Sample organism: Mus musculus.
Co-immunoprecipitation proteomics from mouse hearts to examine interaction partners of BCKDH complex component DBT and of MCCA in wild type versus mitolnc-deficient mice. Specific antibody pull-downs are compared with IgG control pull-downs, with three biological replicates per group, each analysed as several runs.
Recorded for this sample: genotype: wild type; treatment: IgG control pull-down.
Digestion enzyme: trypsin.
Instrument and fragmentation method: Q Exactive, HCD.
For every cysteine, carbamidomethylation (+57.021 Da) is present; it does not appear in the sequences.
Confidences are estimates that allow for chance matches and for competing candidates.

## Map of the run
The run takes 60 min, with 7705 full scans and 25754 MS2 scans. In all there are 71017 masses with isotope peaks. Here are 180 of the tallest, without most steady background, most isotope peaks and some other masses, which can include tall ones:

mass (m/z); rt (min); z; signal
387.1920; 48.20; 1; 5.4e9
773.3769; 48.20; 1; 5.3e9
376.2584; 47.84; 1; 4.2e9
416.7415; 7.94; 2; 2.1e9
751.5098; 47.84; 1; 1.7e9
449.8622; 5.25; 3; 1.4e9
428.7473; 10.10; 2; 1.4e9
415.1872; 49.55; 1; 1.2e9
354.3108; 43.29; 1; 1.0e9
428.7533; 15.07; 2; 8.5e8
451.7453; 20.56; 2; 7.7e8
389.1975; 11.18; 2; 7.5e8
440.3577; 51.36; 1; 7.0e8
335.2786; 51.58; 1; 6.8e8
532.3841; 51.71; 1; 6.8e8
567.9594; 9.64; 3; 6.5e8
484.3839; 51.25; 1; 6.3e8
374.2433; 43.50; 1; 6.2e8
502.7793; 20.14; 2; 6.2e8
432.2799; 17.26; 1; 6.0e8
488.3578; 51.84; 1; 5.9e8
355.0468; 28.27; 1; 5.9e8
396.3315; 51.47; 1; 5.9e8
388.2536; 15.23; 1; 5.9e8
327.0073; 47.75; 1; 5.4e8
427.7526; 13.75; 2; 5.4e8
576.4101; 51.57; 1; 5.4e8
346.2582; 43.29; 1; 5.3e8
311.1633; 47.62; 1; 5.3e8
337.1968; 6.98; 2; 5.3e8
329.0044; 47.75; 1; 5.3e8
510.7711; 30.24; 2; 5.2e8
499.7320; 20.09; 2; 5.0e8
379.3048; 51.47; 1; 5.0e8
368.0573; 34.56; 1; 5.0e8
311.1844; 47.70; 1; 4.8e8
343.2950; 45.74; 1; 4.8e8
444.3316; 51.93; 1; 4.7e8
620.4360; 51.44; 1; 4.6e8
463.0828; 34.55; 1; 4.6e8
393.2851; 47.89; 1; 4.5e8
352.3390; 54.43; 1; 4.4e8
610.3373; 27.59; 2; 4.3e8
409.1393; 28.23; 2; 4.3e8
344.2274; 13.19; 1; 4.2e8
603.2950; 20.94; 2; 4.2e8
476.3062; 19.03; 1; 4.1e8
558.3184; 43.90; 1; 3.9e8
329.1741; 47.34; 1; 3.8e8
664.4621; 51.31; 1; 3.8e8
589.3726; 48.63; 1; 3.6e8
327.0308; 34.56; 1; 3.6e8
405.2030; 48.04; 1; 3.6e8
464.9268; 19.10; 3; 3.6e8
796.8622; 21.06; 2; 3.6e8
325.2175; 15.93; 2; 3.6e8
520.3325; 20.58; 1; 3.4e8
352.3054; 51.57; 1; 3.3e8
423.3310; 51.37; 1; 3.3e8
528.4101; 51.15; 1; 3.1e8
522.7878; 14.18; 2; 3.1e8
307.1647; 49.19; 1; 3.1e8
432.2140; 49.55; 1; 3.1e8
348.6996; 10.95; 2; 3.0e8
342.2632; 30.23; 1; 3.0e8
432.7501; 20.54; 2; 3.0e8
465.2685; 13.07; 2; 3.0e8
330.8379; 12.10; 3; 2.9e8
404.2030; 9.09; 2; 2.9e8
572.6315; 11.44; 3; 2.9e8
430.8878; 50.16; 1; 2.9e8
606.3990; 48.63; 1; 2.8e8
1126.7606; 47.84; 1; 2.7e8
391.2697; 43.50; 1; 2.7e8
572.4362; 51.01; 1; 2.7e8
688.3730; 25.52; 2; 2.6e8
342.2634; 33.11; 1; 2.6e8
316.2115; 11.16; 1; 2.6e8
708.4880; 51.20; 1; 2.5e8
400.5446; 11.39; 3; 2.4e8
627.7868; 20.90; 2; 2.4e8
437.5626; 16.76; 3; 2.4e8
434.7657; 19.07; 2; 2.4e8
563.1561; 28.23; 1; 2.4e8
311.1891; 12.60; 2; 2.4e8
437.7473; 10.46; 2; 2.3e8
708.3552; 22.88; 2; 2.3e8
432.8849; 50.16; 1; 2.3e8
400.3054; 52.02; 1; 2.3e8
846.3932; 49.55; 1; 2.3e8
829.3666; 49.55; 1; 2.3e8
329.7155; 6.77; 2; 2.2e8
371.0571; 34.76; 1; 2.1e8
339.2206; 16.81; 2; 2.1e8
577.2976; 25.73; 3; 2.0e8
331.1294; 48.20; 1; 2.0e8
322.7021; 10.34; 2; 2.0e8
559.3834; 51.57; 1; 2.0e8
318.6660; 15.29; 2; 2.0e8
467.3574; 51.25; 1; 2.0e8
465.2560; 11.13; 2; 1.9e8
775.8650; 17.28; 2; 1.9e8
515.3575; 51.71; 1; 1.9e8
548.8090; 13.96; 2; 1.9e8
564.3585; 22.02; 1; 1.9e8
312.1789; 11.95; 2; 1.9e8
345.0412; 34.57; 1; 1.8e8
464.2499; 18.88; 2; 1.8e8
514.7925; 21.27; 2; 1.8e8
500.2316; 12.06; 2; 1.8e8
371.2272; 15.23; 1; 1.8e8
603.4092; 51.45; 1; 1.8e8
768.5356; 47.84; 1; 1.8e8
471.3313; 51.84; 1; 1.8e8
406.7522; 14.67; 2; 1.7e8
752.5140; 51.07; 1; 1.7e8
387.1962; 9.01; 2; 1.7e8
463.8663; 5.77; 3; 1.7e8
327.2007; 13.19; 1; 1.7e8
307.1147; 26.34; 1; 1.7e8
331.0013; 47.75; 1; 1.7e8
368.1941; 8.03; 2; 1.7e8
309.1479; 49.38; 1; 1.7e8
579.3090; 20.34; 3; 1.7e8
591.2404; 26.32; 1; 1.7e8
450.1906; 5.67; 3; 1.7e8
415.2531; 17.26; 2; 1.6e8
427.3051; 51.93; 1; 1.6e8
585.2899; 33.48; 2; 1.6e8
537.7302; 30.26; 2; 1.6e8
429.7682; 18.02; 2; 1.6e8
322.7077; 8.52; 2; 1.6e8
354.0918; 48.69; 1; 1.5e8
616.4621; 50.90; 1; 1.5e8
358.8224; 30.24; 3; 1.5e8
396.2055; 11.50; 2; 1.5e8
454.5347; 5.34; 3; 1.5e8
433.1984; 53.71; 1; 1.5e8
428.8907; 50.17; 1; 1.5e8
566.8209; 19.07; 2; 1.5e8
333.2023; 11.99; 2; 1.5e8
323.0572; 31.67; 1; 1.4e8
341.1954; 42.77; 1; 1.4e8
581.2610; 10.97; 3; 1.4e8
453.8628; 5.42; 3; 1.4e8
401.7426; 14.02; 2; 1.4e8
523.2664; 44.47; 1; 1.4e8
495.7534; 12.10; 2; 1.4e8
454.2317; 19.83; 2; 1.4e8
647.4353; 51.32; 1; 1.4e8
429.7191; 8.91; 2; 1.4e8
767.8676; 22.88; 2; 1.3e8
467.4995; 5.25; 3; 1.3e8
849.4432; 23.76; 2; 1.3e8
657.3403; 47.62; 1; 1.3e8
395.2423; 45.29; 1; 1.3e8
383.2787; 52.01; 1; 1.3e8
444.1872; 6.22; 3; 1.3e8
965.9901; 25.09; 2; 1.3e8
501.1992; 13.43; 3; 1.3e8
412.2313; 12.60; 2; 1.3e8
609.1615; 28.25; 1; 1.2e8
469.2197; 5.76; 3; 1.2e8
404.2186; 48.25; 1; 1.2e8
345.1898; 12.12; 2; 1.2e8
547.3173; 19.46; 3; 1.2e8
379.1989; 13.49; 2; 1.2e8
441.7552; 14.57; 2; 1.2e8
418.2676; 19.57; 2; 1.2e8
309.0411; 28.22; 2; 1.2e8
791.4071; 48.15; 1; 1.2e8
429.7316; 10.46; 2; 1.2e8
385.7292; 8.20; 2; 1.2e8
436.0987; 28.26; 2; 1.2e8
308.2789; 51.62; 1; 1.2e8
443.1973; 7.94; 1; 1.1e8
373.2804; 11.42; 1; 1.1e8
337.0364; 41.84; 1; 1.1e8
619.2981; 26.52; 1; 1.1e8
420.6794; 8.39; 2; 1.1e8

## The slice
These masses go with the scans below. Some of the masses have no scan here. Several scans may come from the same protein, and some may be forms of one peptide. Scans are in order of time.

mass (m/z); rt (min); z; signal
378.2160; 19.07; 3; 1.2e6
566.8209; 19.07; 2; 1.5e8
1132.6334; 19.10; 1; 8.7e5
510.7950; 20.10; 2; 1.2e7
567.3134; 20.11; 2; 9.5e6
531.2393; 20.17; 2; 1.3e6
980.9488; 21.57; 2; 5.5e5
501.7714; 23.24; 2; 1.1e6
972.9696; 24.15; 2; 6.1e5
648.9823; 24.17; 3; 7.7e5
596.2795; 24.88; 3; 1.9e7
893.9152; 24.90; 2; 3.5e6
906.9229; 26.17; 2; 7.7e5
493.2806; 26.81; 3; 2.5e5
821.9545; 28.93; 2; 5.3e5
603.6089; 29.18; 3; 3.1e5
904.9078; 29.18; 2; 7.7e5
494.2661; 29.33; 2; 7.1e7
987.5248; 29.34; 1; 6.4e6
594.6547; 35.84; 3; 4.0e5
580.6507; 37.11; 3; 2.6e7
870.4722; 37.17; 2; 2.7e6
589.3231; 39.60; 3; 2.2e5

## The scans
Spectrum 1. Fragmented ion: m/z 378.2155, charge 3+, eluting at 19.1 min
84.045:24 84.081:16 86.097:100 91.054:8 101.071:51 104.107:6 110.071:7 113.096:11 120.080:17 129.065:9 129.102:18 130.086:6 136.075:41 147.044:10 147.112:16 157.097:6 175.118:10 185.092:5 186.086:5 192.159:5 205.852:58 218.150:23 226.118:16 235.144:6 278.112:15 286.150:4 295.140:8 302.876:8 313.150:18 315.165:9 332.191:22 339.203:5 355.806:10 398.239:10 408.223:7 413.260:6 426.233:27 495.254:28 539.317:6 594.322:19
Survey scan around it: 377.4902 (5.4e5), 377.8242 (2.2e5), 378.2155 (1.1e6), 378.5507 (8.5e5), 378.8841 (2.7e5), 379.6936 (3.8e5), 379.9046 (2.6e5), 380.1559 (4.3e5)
Match: SPQLLVYNAK
Confidence: very high
Protein: Igk protein (Igk, I6L978)
Fragment ions:
84.045 24 immonium Q-NH3
84.081 16 immonium K-NH3
86.097 100 immonium L/I
91.054 8 ?
101.071 51 immonium Q
104.107 6 ?
110.071 7 ?
113.096 11 ?
120.080 17 ?
129.065 9 ?
129.102 18 y1-H2O
130.086 6 y1-NH3
136.075 41 immonium Y
147.044 10 ?
147.112 16 y1
157.097 6 a2
175.118 10 ?
185.092 5 b2
186.086 5 int. NA
192.159 5 ?
205.852 58 ?
218.150 23 y2
226.118 16 int. PQ
235.144 6 ?
278.112 15 int. YN
286.150 4 ?
295.140 8 b3-H2O
302.876 8 ?
313.150 18 b3
315.165 9 y3-NH3
332.191 22 y3
339.203 5 int. PQL
355.806 10 ?
398.239 10 a4
408.223 7 b4-H2O
413.260 6 ?
426.233 27 b4
495.254 28 y4
539.317 6 b5
594.322 19 y5

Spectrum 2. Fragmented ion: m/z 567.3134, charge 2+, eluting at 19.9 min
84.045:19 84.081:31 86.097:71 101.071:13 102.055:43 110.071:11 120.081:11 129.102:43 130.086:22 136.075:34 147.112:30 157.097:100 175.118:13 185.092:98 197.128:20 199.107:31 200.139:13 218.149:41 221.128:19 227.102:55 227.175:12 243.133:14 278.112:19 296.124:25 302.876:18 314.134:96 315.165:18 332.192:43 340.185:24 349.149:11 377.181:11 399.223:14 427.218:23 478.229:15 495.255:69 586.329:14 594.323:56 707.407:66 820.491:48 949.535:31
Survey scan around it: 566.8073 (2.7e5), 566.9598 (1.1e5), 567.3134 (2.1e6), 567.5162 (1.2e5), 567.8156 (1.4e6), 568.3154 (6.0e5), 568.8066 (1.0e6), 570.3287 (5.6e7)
Compared with scan 1, the neutral mass is about 0.99 Da heavier. Recurring here: scan 1's b2, y1, y2, y3, y4 and y5. Moved by the same mass: scan 1's b3 to 314.13, b4 to 427.22.
Match: SPQ[Deamidated]LLVYNAK
Confidence: very high
Protein: Igk protein (Igk, I6L978)
Fragment ions:
84.045 19 ?
84.081 31 immonium K-NH3
86.097 71 immonium L/I
101.071 13 ?
102.055 43 ?
110.071 11 ?
120.081 11 ?
129.102 43 y1-H2O
130.086 22 y1-NH3
136.075 34 immonium Y
147.112 30 y1
157.097 100 a2
175.118 13 ?
185.092 98 b2
197.128 20 ?
199.107 31 int. PQ[Deamidated]-CO
200.139 13 y2-H2O
218.149 41 y2
221.128 19 ?
227.102 55 int. PQ[Deamidated]
227.175 12 int. LL
243.133 14 int. Q[Deamidated]L
278.112 19 int. YN
296.124 25 b3-H2O
302.876 18 ?
314.134 96 b3
315.165 18 y3-NH3
332.192 43 y3
340.185 24 int. PQ[Deamidated]L
349.149 11 int. YNA
377.181 11 int. VYN
399.223 14 a4
427.218 23 b4
478.229 15 y4-NH3
495.255 69 y4
586.329 14 ?
594.323 56 y5
707.407 66 y6
820.491 48 y7
949.535 31 y8

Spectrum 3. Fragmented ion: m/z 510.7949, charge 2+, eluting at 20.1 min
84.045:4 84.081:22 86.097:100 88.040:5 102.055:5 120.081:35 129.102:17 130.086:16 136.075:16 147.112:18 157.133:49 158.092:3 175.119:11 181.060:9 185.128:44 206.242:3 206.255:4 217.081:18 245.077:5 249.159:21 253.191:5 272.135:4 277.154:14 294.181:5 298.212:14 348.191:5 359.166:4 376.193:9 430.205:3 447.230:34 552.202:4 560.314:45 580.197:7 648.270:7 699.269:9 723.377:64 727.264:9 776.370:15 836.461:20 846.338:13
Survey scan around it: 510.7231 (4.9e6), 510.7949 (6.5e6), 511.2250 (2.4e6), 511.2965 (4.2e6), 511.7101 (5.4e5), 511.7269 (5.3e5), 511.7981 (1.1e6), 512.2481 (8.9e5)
Match: ALIYLASNR
Confidence: very high
Protein: Immunoglobulin kappa variable 6-14 (Igkv6-14, A0A140T8P1)
Fragment ions:
84.045 4 ?
84.081 22 ?
86.097 100 immonium L/I
88.040 5 ?
102.055 5 ?
120.081 35 ?
129.102 17 ?
130.086 16 ?
136.075 16 immonium Y
147.112 18 ?
157.133 49 a2
158.092 3 y1-NH3
175.119 11 y1
181.060 9 ?
185.128 44 b2
206.242 3 ?
206.255 4 ?
217.081 18 ?
245.077 5 ?
249.159 21 int. IY-CO
253.191 5 ?
272.135 4 y2-NH3
277.154 14 int. IY
294.181 5 ?
298.212 14 b3
348.191 5 int. YLA
359.166 4 y3-NH3
376.193 9 y3
430.205 3 y4-NH3
447.230 34 y4
552.202 4 ?
560.314 45 y5
580.197 7 ?
648.270 7 ?
699.269 9 ?
723.377 64 y6
727.264 9 ?
776.370 15 ?
836.461 20 y7
846.338 13 ?

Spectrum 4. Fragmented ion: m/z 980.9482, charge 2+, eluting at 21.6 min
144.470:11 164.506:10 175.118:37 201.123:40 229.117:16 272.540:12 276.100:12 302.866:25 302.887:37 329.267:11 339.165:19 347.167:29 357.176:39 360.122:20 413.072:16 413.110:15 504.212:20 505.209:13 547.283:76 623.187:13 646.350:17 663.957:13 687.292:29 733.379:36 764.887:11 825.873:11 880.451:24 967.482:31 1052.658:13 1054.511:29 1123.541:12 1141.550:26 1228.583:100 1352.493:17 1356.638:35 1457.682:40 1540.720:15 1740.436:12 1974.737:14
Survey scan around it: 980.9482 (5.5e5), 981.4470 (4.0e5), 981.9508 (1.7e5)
Match: DIQM[Oxidation]TQSSSSFSVSLGDR
Confidence: very high
Protein: ScFv 6H8 protein (scFv 6H8, Q7TQM2)
Fragment ions:
144.470 11 ?
164.506 10 ?
175.118 37 y1
201.123 40 a2
229.117 16 b2
272.540 12 ?
276.100 12 int. QM[Oxidation]
302.866 25 ?
302.887 37 ?
329.267 11 ?
339.165 19 b3-H2O
347.167 29 y3
357.176 39 b3
360.122 20 ?
413.072 16 ?
413.110 15 ?
504.212 20 b4
505.209 13 int. QM[Oxidation]TQ
547.283 76 y5
623.187 13 ?
646.350 17 y6
663.957 13 ?
687.292 29 ?
733.379 36 y7
764.887 11 ?
825.873 11 ?
880.451 24 y8
967.482 31 y9
1052.658 13 ?
1054.511 29 y10
1123.541 12 y11-H2O
1141.550 26 y11
1228.583 100 y12
1352.493 17 ?
1356.638 35 y13
1457.682 40 y14
1540.720 15 y15-CH4SO
1740.436 12 ?
1974.737 14 ?

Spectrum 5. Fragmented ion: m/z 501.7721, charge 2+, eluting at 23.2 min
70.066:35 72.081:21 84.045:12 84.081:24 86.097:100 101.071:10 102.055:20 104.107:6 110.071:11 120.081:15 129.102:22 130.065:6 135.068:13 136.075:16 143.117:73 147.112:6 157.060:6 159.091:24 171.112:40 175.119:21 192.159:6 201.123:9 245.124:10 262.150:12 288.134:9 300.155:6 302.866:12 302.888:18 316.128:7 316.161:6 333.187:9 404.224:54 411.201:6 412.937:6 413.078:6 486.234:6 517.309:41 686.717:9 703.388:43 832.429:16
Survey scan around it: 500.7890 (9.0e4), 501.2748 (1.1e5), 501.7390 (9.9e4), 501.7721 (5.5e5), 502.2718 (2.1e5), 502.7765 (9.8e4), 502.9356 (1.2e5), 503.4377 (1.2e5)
Match: GLEWIAASR
Confidence: very high
Protein: a variant or close relative of Ig heavy chain V regions TEPC 15/S107/HPCM1/HPCM2/HPCM3 (P01787)
Fragment ions:
70.066 35 ?
72.081 21 ?
84.045 12 immonium E-H2O
84.081 24 ?
86.097 100 immonium L/I
101.071 10 ?
102.055 20 immonium E
104.107 6 ?
110.071 11 ?
120.081 15 ?
129.102 22 ?
130.065 6 ?
135.068 13 ?
136.075 16 ?
143.117 73 a2
147.112 6 ?
157.060 6 ?
159.091 24 immonium W
171.112 40 b2
175.119 21 y1
192.159 6 ?
201.123 9 ?
245.124 10 y2-NH3
262.150 12 y2
288.134 9 int. EW-CO
300.155 6 b3
302.866 12 ?
302.888 18 ?
316.128 7 int. EW
316.161 6 y3-NH3
333.187 9 y3
404.224 54 y4
411.201 6 ?
412.937 6 ?
413.078 6 ?
486.234 6 b4
517.309 41 y5
686.717 9 ?
703.388 43 y6
832.429 16 y7

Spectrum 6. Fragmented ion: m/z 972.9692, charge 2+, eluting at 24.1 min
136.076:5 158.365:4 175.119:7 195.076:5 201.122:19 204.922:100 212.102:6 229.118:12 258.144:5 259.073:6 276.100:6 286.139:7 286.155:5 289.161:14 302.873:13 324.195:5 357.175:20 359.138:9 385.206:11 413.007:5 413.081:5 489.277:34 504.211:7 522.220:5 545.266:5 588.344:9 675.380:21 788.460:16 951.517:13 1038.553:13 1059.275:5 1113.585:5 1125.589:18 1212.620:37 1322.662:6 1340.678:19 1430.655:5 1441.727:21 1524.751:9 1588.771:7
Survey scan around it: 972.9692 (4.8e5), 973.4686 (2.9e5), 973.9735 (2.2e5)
Match: DIQM[Oxidation]TQSSSYLSVSLGGR
Confidence: very high
Protein: a variant or close relative of ScFv 6H8 protein (scFv 6H8, Q7TQM2)
Fragment ions:
136.076 5 immonium Y
158.365 4 ?
175.119 7 y1
195.076 5 ?
201.122 19 a2
204.922 100 ?
212.102 6 ?
229.118 12 b2
258.144 5 int. SLG
259.073 6 ?
276.100 6 int. QM[Oxidation]
286.139 7 ?
286.155 5 ?
289.161 14 y3
302.873 13 ?
324.195 5 ?
357.175 20 b3
359.138 9 ?
385.206 11 ?
413.007 5 ?
413.081 5 ?
489.277 34 y5
504.211 7 b4
522.220 5 ?
545.266 5 ?
588.344 9 y6
675.380 21 y7
788.460 16 y8
951.517 13 y9
1038.553 13 y10
1059.275 5 ?
1113.585 5 ?
1125.589 18 y11
1212.620 37 y12
1322.662 6 y13-H2O
1340.678 19 y13
1430.655 5 ?
1441.727 21 y14
1524.751 9 ?
1588.771 7 y15

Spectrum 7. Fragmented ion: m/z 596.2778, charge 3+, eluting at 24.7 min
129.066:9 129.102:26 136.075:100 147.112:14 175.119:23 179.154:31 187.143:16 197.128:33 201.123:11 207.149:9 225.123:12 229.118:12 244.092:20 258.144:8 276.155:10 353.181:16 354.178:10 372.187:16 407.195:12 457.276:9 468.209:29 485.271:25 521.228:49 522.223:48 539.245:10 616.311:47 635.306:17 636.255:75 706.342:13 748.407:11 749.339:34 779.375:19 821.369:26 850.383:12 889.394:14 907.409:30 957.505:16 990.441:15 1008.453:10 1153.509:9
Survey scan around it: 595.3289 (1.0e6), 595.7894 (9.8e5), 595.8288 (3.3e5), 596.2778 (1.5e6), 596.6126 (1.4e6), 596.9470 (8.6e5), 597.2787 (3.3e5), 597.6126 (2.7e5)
Match: KGADIMYTGTLDCWR
Confidence: very high
Protein: ADP/ATP translocase 1 (Slc25a4, P48962)
Fragment ions:
129.066 9 int. GA
129.102 26 ?
136.075 100 immonium Y
147.112 14 ?
175.119 23 y1
179.154 31 ?
187.143 16 ?
197.128 33 ?
201.123 11 int. DI-CO
207.149 9 ?
225.123 12 ?
229.118 12 int. DI
244.092 20 int. GAD
258.144 8 ?
276.155 10 ?
353.181 16 ?
354.178 10 b4-H2O
372.187 16 b4
407.195 12 ?
457.276 9 a5
468.209 29 ?
485.271 25 b5
521.228 49 y3
522.223 48 ?
539.245 10 ?
616.311 47 b6
635.306 17 ?
636.255 75 y4
706.342 13 ?
748.407 11 ?
749.339 34 y5
779.375 19 b7
821.369 26 ?
850.383 12 y6
889.394 14 y7-H2O
907.409 30 y7
957.505 16 ?
990.441 15 y8-H2O
1008.453 10 y8
1153.509 9 y9-H2O

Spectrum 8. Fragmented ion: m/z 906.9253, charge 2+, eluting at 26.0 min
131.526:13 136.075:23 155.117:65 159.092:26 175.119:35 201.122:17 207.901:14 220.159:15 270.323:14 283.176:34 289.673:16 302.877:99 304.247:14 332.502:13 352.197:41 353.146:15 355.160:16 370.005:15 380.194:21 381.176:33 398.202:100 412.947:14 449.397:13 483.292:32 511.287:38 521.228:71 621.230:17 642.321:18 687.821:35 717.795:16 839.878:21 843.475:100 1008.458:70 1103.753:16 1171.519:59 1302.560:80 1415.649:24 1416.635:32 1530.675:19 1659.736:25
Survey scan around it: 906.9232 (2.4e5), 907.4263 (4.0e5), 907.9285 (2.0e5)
Compared with scan 7, this peptide measures about 26.02 Da heavier. Shared peaks include that scan's y1, y3 and y8. Moved by the same mass: scan 7's b4 to 398.20, b5 to 511.29.
Match: [Delta:H(2)C(2)]-KGADIMYTGTLDCWR
Confidence: high
Protein: ADP/ATP translocase 1 (Slc25a4, P48962)
Fragment ions:
131.526 13 ?
136.075 23 immonium Y
155.117 65 b1
159.092 26 immonium W
175.119 35 y1
201.122 17 ?
207.901 14 ?
220.159 15 ?
270.323 14 ?
283.176 34 b3
289.673 16 ?
302.877 99 ?
304.247 14 ?
332.502 13 ?
352.197 41 ?
353.146 15 ?
355.160 16 ?
370.005 15 ?
380.194 21 b4-H2O
381.176 33 b4-NH3
398.202 100 b4
412.947 14 ?
449.397 13 ?
483.292 32 a5
511.287 38 b5
521.228 71 y3
621.230 17 ?
642.321 18 ?
687.821 35 ?
717.795 16 ?
839.878 21 ?
843.475 100 ?
1008.458 70 y8
1103.753 16 ?
1171.519 59 y9
1302.560 80 y10
1415.649 24 y11
1416.635 32 ?
1530.675 19 y12
1659.736 25 ?

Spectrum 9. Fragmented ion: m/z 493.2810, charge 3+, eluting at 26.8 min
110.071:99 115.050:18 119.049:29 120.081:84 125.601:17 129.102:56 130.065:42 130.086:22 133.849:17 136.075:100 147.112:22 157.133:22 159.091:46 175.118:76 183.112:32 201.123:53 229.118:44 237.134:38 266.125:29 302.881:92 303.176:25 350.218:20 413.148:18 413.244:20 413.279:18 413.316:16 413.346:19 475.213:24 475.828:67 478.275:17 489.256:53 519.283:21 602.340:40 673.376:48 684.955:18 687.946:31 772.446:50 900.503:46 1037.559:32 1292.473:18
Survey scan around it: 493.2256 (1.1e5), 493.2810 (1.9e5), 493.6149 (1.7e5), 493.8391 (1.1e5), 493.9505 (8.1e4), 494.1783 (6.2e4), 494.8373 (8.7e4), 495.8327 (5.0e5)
Match: LDIVHQVAIWQR
Confidence: very high
Protein: Large ribosomal subunit protein uL4m (Mrpl4, Q9DCU6)
Fragment ions:
110.071 99 immonium H
115.050 18 ?
119.049 29 ?
120.081 84 ?
125.601 17 ?
129.102 56 ?
130.065 42 ?
130.086 22 ?
133.849 17 ?
136.075 100 ?
147.112 22 ?
157.133 22 ?
159.091 46 immonium W
175.118 76 y1
183.112 32 ?
201.123 53 a2
229.118 44 b2
237.134 38 int. VH
266.125 29 int. HQ
302.881 92 ?
303.176 25 y2
350.218 20 int. IVH
413.148 18 ?
413.244 20 ?
413.279 18 ?
413.316 16 ?
413.346 19 ?
475.213 24 ?
475.828 67 ?
478.275 17 int. IVHQ
489.256 53 y3
519.283 21 y8++
602.340 40 y4
673.376 48 y5
684.955 18 ?
687.946 31 ?
772.446 50 y6
900.503 46 y7
1037.559 32 y8
1292.473 18 ?

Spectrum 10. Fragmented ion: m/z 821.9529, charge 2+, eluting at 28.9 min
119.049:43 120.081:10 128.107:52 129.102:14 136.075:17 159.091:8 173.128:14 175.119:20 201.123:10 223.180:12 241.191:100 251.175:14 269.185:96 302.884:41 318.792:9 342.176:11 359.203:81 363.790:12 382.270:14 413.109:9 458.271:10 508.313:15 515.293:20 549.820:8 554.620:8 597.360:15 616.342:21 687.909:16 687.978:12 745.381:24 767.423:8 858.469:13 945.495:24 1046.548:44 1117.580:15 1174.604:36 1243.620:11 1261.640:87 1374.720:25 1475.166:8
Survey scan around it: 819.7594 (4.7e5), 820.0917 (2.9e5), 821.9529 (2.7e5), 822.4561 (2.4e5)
Match: [Acetyl]-LLISGATSLETGVPSR
Confidence: high
Protein: ScFv 6H8 protein (scFv 6H8, Q7TQM2)
Fragment ions:
119.049 43 ?
120.081 10 ?
128.107 52 a1
129.102 14 ?
136.075 17 ?
159.091 8 ?
173.128 14 int. IS-CO
175.119 20 y1
201.123 10 int. IS
223.180 12 ?
241.191 100 a2
251.175 14 b2-H2O
269.185 96 b2
302.884 41 ?
318.792 9 ?
342.176 11 y3-NH3
359.203 81 y3
363.790 12 ?
382.270 14 b3
413.109 9 ?
458.271 10 y4
508.313 15 b5-H2O
515.293 20 y5
549.820 8 ?
554.620 8 ?
597.360 15 b6
616.342 21 y6
687.909 16 ?
687.978 12 ?
745.381 24 y7
767.423 8 b8-H2O
858.469 13 y8
945.495 24 y9
1046.548 44 y10
1117.580 15 y11
1174.604 36 y12
1243.620 11 y13-H2O
1261.640 87 y13
1374.720 25 y14
1475.166 8 ?

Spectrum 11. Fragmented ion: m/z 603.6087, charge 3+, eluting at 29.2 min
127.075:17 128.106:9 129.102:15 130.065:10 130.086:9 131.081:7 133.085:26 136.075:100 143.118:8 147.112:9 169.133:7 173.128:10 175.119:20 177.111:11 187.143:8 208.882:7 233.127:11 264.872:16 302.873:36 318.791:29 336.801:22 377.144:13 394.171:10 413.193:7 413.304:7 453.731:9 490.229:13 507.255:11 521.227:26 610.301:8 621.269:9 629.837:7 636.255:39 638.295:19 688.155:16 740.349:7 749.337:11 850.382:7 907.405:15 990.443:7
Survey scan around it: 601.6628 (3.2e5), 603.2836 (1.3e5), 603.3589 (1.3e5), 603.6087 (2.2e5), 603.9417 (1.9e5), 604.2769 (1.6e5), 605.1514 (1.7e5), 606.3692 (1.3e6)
Against scan 7, the neutral mass is about 21.99 Da heavier. Shared peaks include scan 7's y1, y3, y4, y5, y6 and y7. Shifted by that mass: that scan's b4 to 394.17, b5 to 507.26, b6 to 638.30.
Match: KGADIMYTGTLDCWR with a sodium ion in place of a proton (+21.982 Da); the site is not settled
Confidence: high
Protein: ADP/ATP translocase 1 (Slc25a4, P48962)
Fragment ions:
127.075 17 ?
128.106 9 ?
129.102 15 ?
130.065 10 ?
130.086 9 ?
131.081 7 ?
133.085 26 ?
136.075 100 immonium Y
143.118 8 ?
147.112 9 ?
169.133 7 ?
173.128 10 ?
175.119 20 y1
177.111 11 ?
187.143 8 ?
208.882 7 ?
233.127 11 ?
264.872 16 ?
302.873 36 ?
318.791 29 ?
336.801 22 ?
377.144 13 b4-NH3
394.171 10 b4
413.193 7 ?
413.304 7 ?
453.731 9 ?
490.229 13 b5-NH3
507.255 11 b5
521.227 26 y3
610.301 8 a6
621.269 9 b6-NH3
629.837 7 ?
636.255 39 y4
638.295 19 b6
688.155 16 ?
740.349 7 ?
749.337 11 y5
850.382 7 y6
907.405 15 y7
990.443 7 y8-H2O

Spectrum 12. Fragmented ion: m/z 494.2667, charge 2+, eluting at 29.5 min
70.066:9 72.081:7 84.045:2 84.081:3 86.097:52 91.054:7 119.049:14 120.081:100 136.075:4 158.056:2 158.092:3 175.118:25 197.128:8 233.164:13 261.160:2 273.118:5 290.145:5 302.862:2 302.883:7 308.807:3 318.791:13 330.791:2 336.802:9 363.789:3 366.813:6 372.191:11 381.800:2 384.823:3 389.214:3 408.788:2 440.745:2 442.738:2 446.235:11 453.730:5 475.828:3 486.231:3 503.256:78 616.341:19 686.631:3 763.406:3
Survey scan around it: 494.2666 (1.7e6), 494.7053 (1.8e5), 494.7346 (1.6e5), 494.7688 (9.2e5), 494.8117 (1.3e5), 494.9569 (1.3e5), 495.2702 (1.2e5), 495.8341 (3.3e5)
Match: [Gln->pyro-Glu]-QIFLGGVDR
Confidence: very high
Protein: ADP/ATP translocase 1 (Slc25a4, P48962)
Fragment ions:
70.066 9 ?
72.081 7 immonium V
84.045 2 a1
84.081 3 ?
86.097 52 immonium L/I
91.054 7 ?
119.049 14 ?
120.081 100 immonium F
136.075 4 ?
158.056 2 ?
158.092 3 y1-NH3
175.118 25 y1
197.128 8 a2
233.164 13 int. IF-CO
261.160 2 int. IF
273.118 5 y2-NH3
290.145 5 y2
302.862 2 ?
302.883 7 ?
308.807 3 ?
318.791 13 ?
330.791 2 ?
336.802 9 ?
363.789 3 ?
366.813 6 ?
372.191 11 b3
381.800 2 ?
384.823 3 ?
389.214 3 y3
408.788 2 ?
440.745 2 ?
442.738 2 ?
446.235 11 y4
453.730 5 ?
475.828 3 ?
486.231 3 y5-NH3
503.256 78 y5
616.341 19 y6
686.631 3 ?
763.406 3 y7

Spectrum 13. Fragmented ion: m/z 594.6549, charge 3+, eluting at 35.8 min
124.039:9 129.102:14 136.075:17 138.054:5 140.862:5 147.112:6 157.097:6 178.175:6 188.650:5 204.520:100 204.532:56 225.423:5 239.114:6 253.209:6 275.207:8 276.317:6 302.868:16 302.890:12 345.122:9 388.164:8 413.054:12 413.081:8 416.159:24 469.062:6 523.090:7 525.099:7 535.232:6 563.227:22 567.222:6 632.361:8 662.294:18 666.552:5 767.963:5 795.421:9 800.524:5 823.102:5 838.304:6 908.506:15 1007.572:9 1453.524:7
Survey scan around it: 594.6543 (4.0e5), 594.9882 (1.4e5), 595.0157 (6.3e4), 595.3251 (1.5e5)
Match: [Delta:H(2)C(2)]-GM[Oxidation]GGAFVLVLYDEIKK
Confidence: high
Protein: ADP/ATP translocase 1 (Slc25a4, P48962) (or a close relative)
Fragment ions:
124.039 9 ?
129.102 14 y1-H2O
136.075 17 immonium Y
138.054 5 ?
140.862 5 ?
147.112 6 y1
157.097 6 ?
178.175 6 ?
188.650 5 ?
204.520 100 ?
204.532 56 ?
225.423 5 ?
239.114 6 ?
253.209 6 ?
275.207 8 y2
276.317 6 ?
302.868 16 ?
302.890 12 ?
345.122 9 b4
388.164 8 a5
413.054 12 ?
413.081 8 ?
416.159 24 b5
469.062 6 ?
523.090 7 ?
525.099 7 ?
535.232 6 a6
563.227 22 b6
567.222 6 ?
632.361 8 y5
662.294 18 b7
666.552 5 ?
767.963 5 ?
795.421 9 y6
800.524 5 ?
823.102 5 ?
838.304 6 ?
908.506 15 y7
1007.572 9 y8
1453.524 7 ?

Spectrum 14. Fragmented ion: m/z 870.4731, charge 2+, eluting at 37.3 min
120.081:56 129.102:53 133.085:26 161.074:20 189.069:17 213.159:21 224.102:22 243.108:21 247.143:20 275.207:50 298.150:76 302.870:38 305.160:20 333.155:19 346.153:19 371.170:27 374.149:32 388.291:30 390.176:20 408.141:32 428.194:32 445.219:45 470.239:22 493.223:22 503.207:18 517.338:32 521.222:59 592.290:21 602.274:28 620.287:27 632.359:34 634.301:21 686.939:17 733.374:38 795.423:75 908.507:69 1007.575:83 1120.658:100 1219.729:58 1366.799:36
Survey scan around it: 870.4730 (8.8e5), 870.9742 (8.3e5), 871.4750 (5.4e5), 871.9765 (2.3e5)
Compared with scan 13, this peptide measures about 42.01 Da lighter. Shared peaks include that scan's y2, y5, y6, y7 and y8. Moved by the same mass: that scan's b5 to 374.15, b6 to 521.22, b7 to 620.29.
Match: GMGGAFVLVLYDEIKK
Confidence: very high
Protein: ADP/ATP translocase 1 (Slc25a4, P48962) (or a close relative)
Fragment ions:
120.081 56 immonium F
129.102 53 y1-H2O
133.085 26 ?
161.074 20 a2
189.069 17 b2
213.159 21 int. VL
224.102 22 ?
243.108 21 ?
247.143 20 int. FV
275.207 50 y2
298.150 76 ?
302.870 38 ?
305.160 20 ?
333.155 19 int. GGAF
346.153 19 a5
371.170 27 ?
374.149 32 b5
388.291 30 y3
390.176 20 ?
408.141 32 int. YDE
428.194 32 ?
445.219 45 ?
470.239 22 ?
493.223 22 a6
503.207 18 b6-H2O
517.338 32 y4
521.222 59 b6
592.290 21 a7
602.274 28 b7-H2O
620.287 27 b7
632.359 34 y5
634.301 21 ?
686.939 17 ?
733.374 38 b8
795.423 75 y6
908.507 69 y7
1007.575 83 y8
1120.658 100 y9
1219.729 58 y10
1366.799 36 y11

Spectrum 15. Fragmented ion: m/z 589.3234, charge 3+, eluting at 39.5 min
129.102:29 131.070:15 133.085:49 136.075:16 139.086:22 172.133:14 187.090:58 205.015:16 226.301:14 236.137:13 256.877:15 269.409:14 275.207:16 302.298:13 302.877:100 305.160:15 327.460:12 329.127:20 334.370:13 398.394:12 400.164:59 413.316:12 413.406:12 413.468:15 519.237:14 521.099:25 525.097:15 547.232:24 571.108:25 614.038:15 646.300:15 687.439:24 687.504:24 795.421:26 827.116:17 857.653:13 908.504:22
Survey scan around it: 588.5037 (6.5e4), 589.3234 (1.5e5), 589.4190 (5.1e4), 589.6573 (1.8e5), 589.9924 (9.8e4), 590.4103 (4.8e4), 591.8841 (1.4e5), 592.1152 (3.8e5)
Match: [Delta:H(2)C(2)]-GMGGAFVLVLYDEIKK
Confidence: low
Protein: ADP/ATP translocase 1 (Slc25a4, P48962) (or a close relative), if the peptide is right
Fragment ions:
129.102 29 y1-H2O
131.070 15 ?
133.085 49 ?
136.075 16 immonium Y
139.086 22 ?
172.133 14 ?
187.090 58 a2
205.015 16 ?
226.301 14 ?
236.137 13 ?
256.877 15 ?
269.409 14 ?
275.207 16 y2
302.298 13 ?
302.877 100 ?
305.160 15 ?
327.460 12 ?
329.127 20 b4
334.370 13 ?
398.394 12 ?
400.164 59 b5
413.316 12 ?
413.406 12 ?
413.468 15 ?
519.237 14 a6
521.099 25 ?
525.097 15 ?
547.232 24 b6
571.108 25 ?
614.038 15 ?
646.300 15 b7
687.439 24 ?
687.504 24 ?
795.421 26 y6
827.116 17 ?
857.653 13 ?
908.504 22 y7

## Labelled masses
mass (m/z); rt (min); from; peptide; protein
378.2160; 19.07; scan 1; SPQLLVYNAK; Igk
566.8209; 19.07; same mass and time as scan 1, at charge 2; SPQLLVYNAK; Igk
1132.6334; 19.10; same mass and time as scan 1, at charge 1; SPQLLVYNAK; Igk
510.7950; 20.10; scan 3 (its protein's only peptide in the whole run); ALIYLASNR; Igkv6-14 (rests on one peptide)
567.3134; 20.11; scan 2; SPQ[Deamidated]LLVYNAK; Igk
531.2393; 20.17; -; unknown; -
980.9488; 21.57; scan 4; DIQM[Oxidation]TQSSSSFSVSLGDR; scFv 6H8
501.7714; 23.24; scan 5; GLEWIAASR; a variant or close relative of Ig heavy chain V regions TEPC 15/S107/HPCM1/HPCM2/HPCM3 (P01787)
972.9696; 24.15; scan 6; DIQM[Oxidation]TQSSSYLSVSLGGR; a variant or close relative of scFv 6H8
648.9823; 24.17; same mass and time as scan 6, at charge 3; DIQM[Oxidation]TQSSSYLSVSLGGR; a variant or close relative of scFv 6H8
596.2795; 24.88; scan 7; KGADIMYTGTLDCWR; Slc25a4
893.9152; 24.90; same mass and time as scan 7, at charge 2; KGADIMYTGTLDCWR; Slc25a4
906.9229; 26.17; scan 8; [Delta:H(2)C(2)]-KGADIMYTGTLDCWR; Slc25a4
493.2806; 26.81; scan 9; LDIVHQVAIWQR; Mrpl4
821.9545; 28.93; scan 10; [Acetyl]-LLISGATSLETGVPSR; scFv 6H8
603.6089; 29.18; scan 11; KGADIMYTGTLDCWR + a sodium ion in place of a proton (+21.982 Da) (site open); Slc25a4
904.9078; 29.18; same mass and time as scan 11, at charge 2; KGADIMYTGTLDCWR, carrying a sodium ion in place of a proton (+21.982 Da) at an undetermined site; Slc25a4
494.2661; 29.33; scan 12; [Gln->pyro-Glu]-QIFLGGVDR; Slc25a4
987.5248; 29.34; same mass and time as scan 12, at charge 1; [Gln->pyro-Glu]-QIFLGGVDR; Slc25a4
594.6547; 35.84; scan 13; [Delta:H(2)C(2)]-GM[Oxidation]GGAFVLVLYDEIKK; Slc25a4 (or a close relative)
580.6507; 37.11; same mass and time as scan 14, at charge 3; GMGGAFVLVLYDEIKK; Slc25a4 (or a close relative)
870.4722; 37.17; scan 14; GMGGAFVLVLYDEIKK; Slc25a4 (or a close relative)
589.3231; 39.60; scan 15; [Delta:H(2)C(2)]-GMGGAFVLVLYDEIKK (only a guess); Slc25a4 (or a close relative), if the peptide is right

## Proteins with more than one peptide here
- Scans 4, 6 and 10: 3 peptides of ScFv 6H8 protein (scFv 6H8, Q7TQM2) or of its close relatives.
- Scans 7, 8, 11, 12, 13 and 14: 3 peptides of ADP/ATP translocase 1 (Slc25a4, P48962). These scans cover residues 97-105, 245-259 and 281-296 of its 298 residues. 1 of the peptides could also come from a close relative. Scan 15 may belong here too.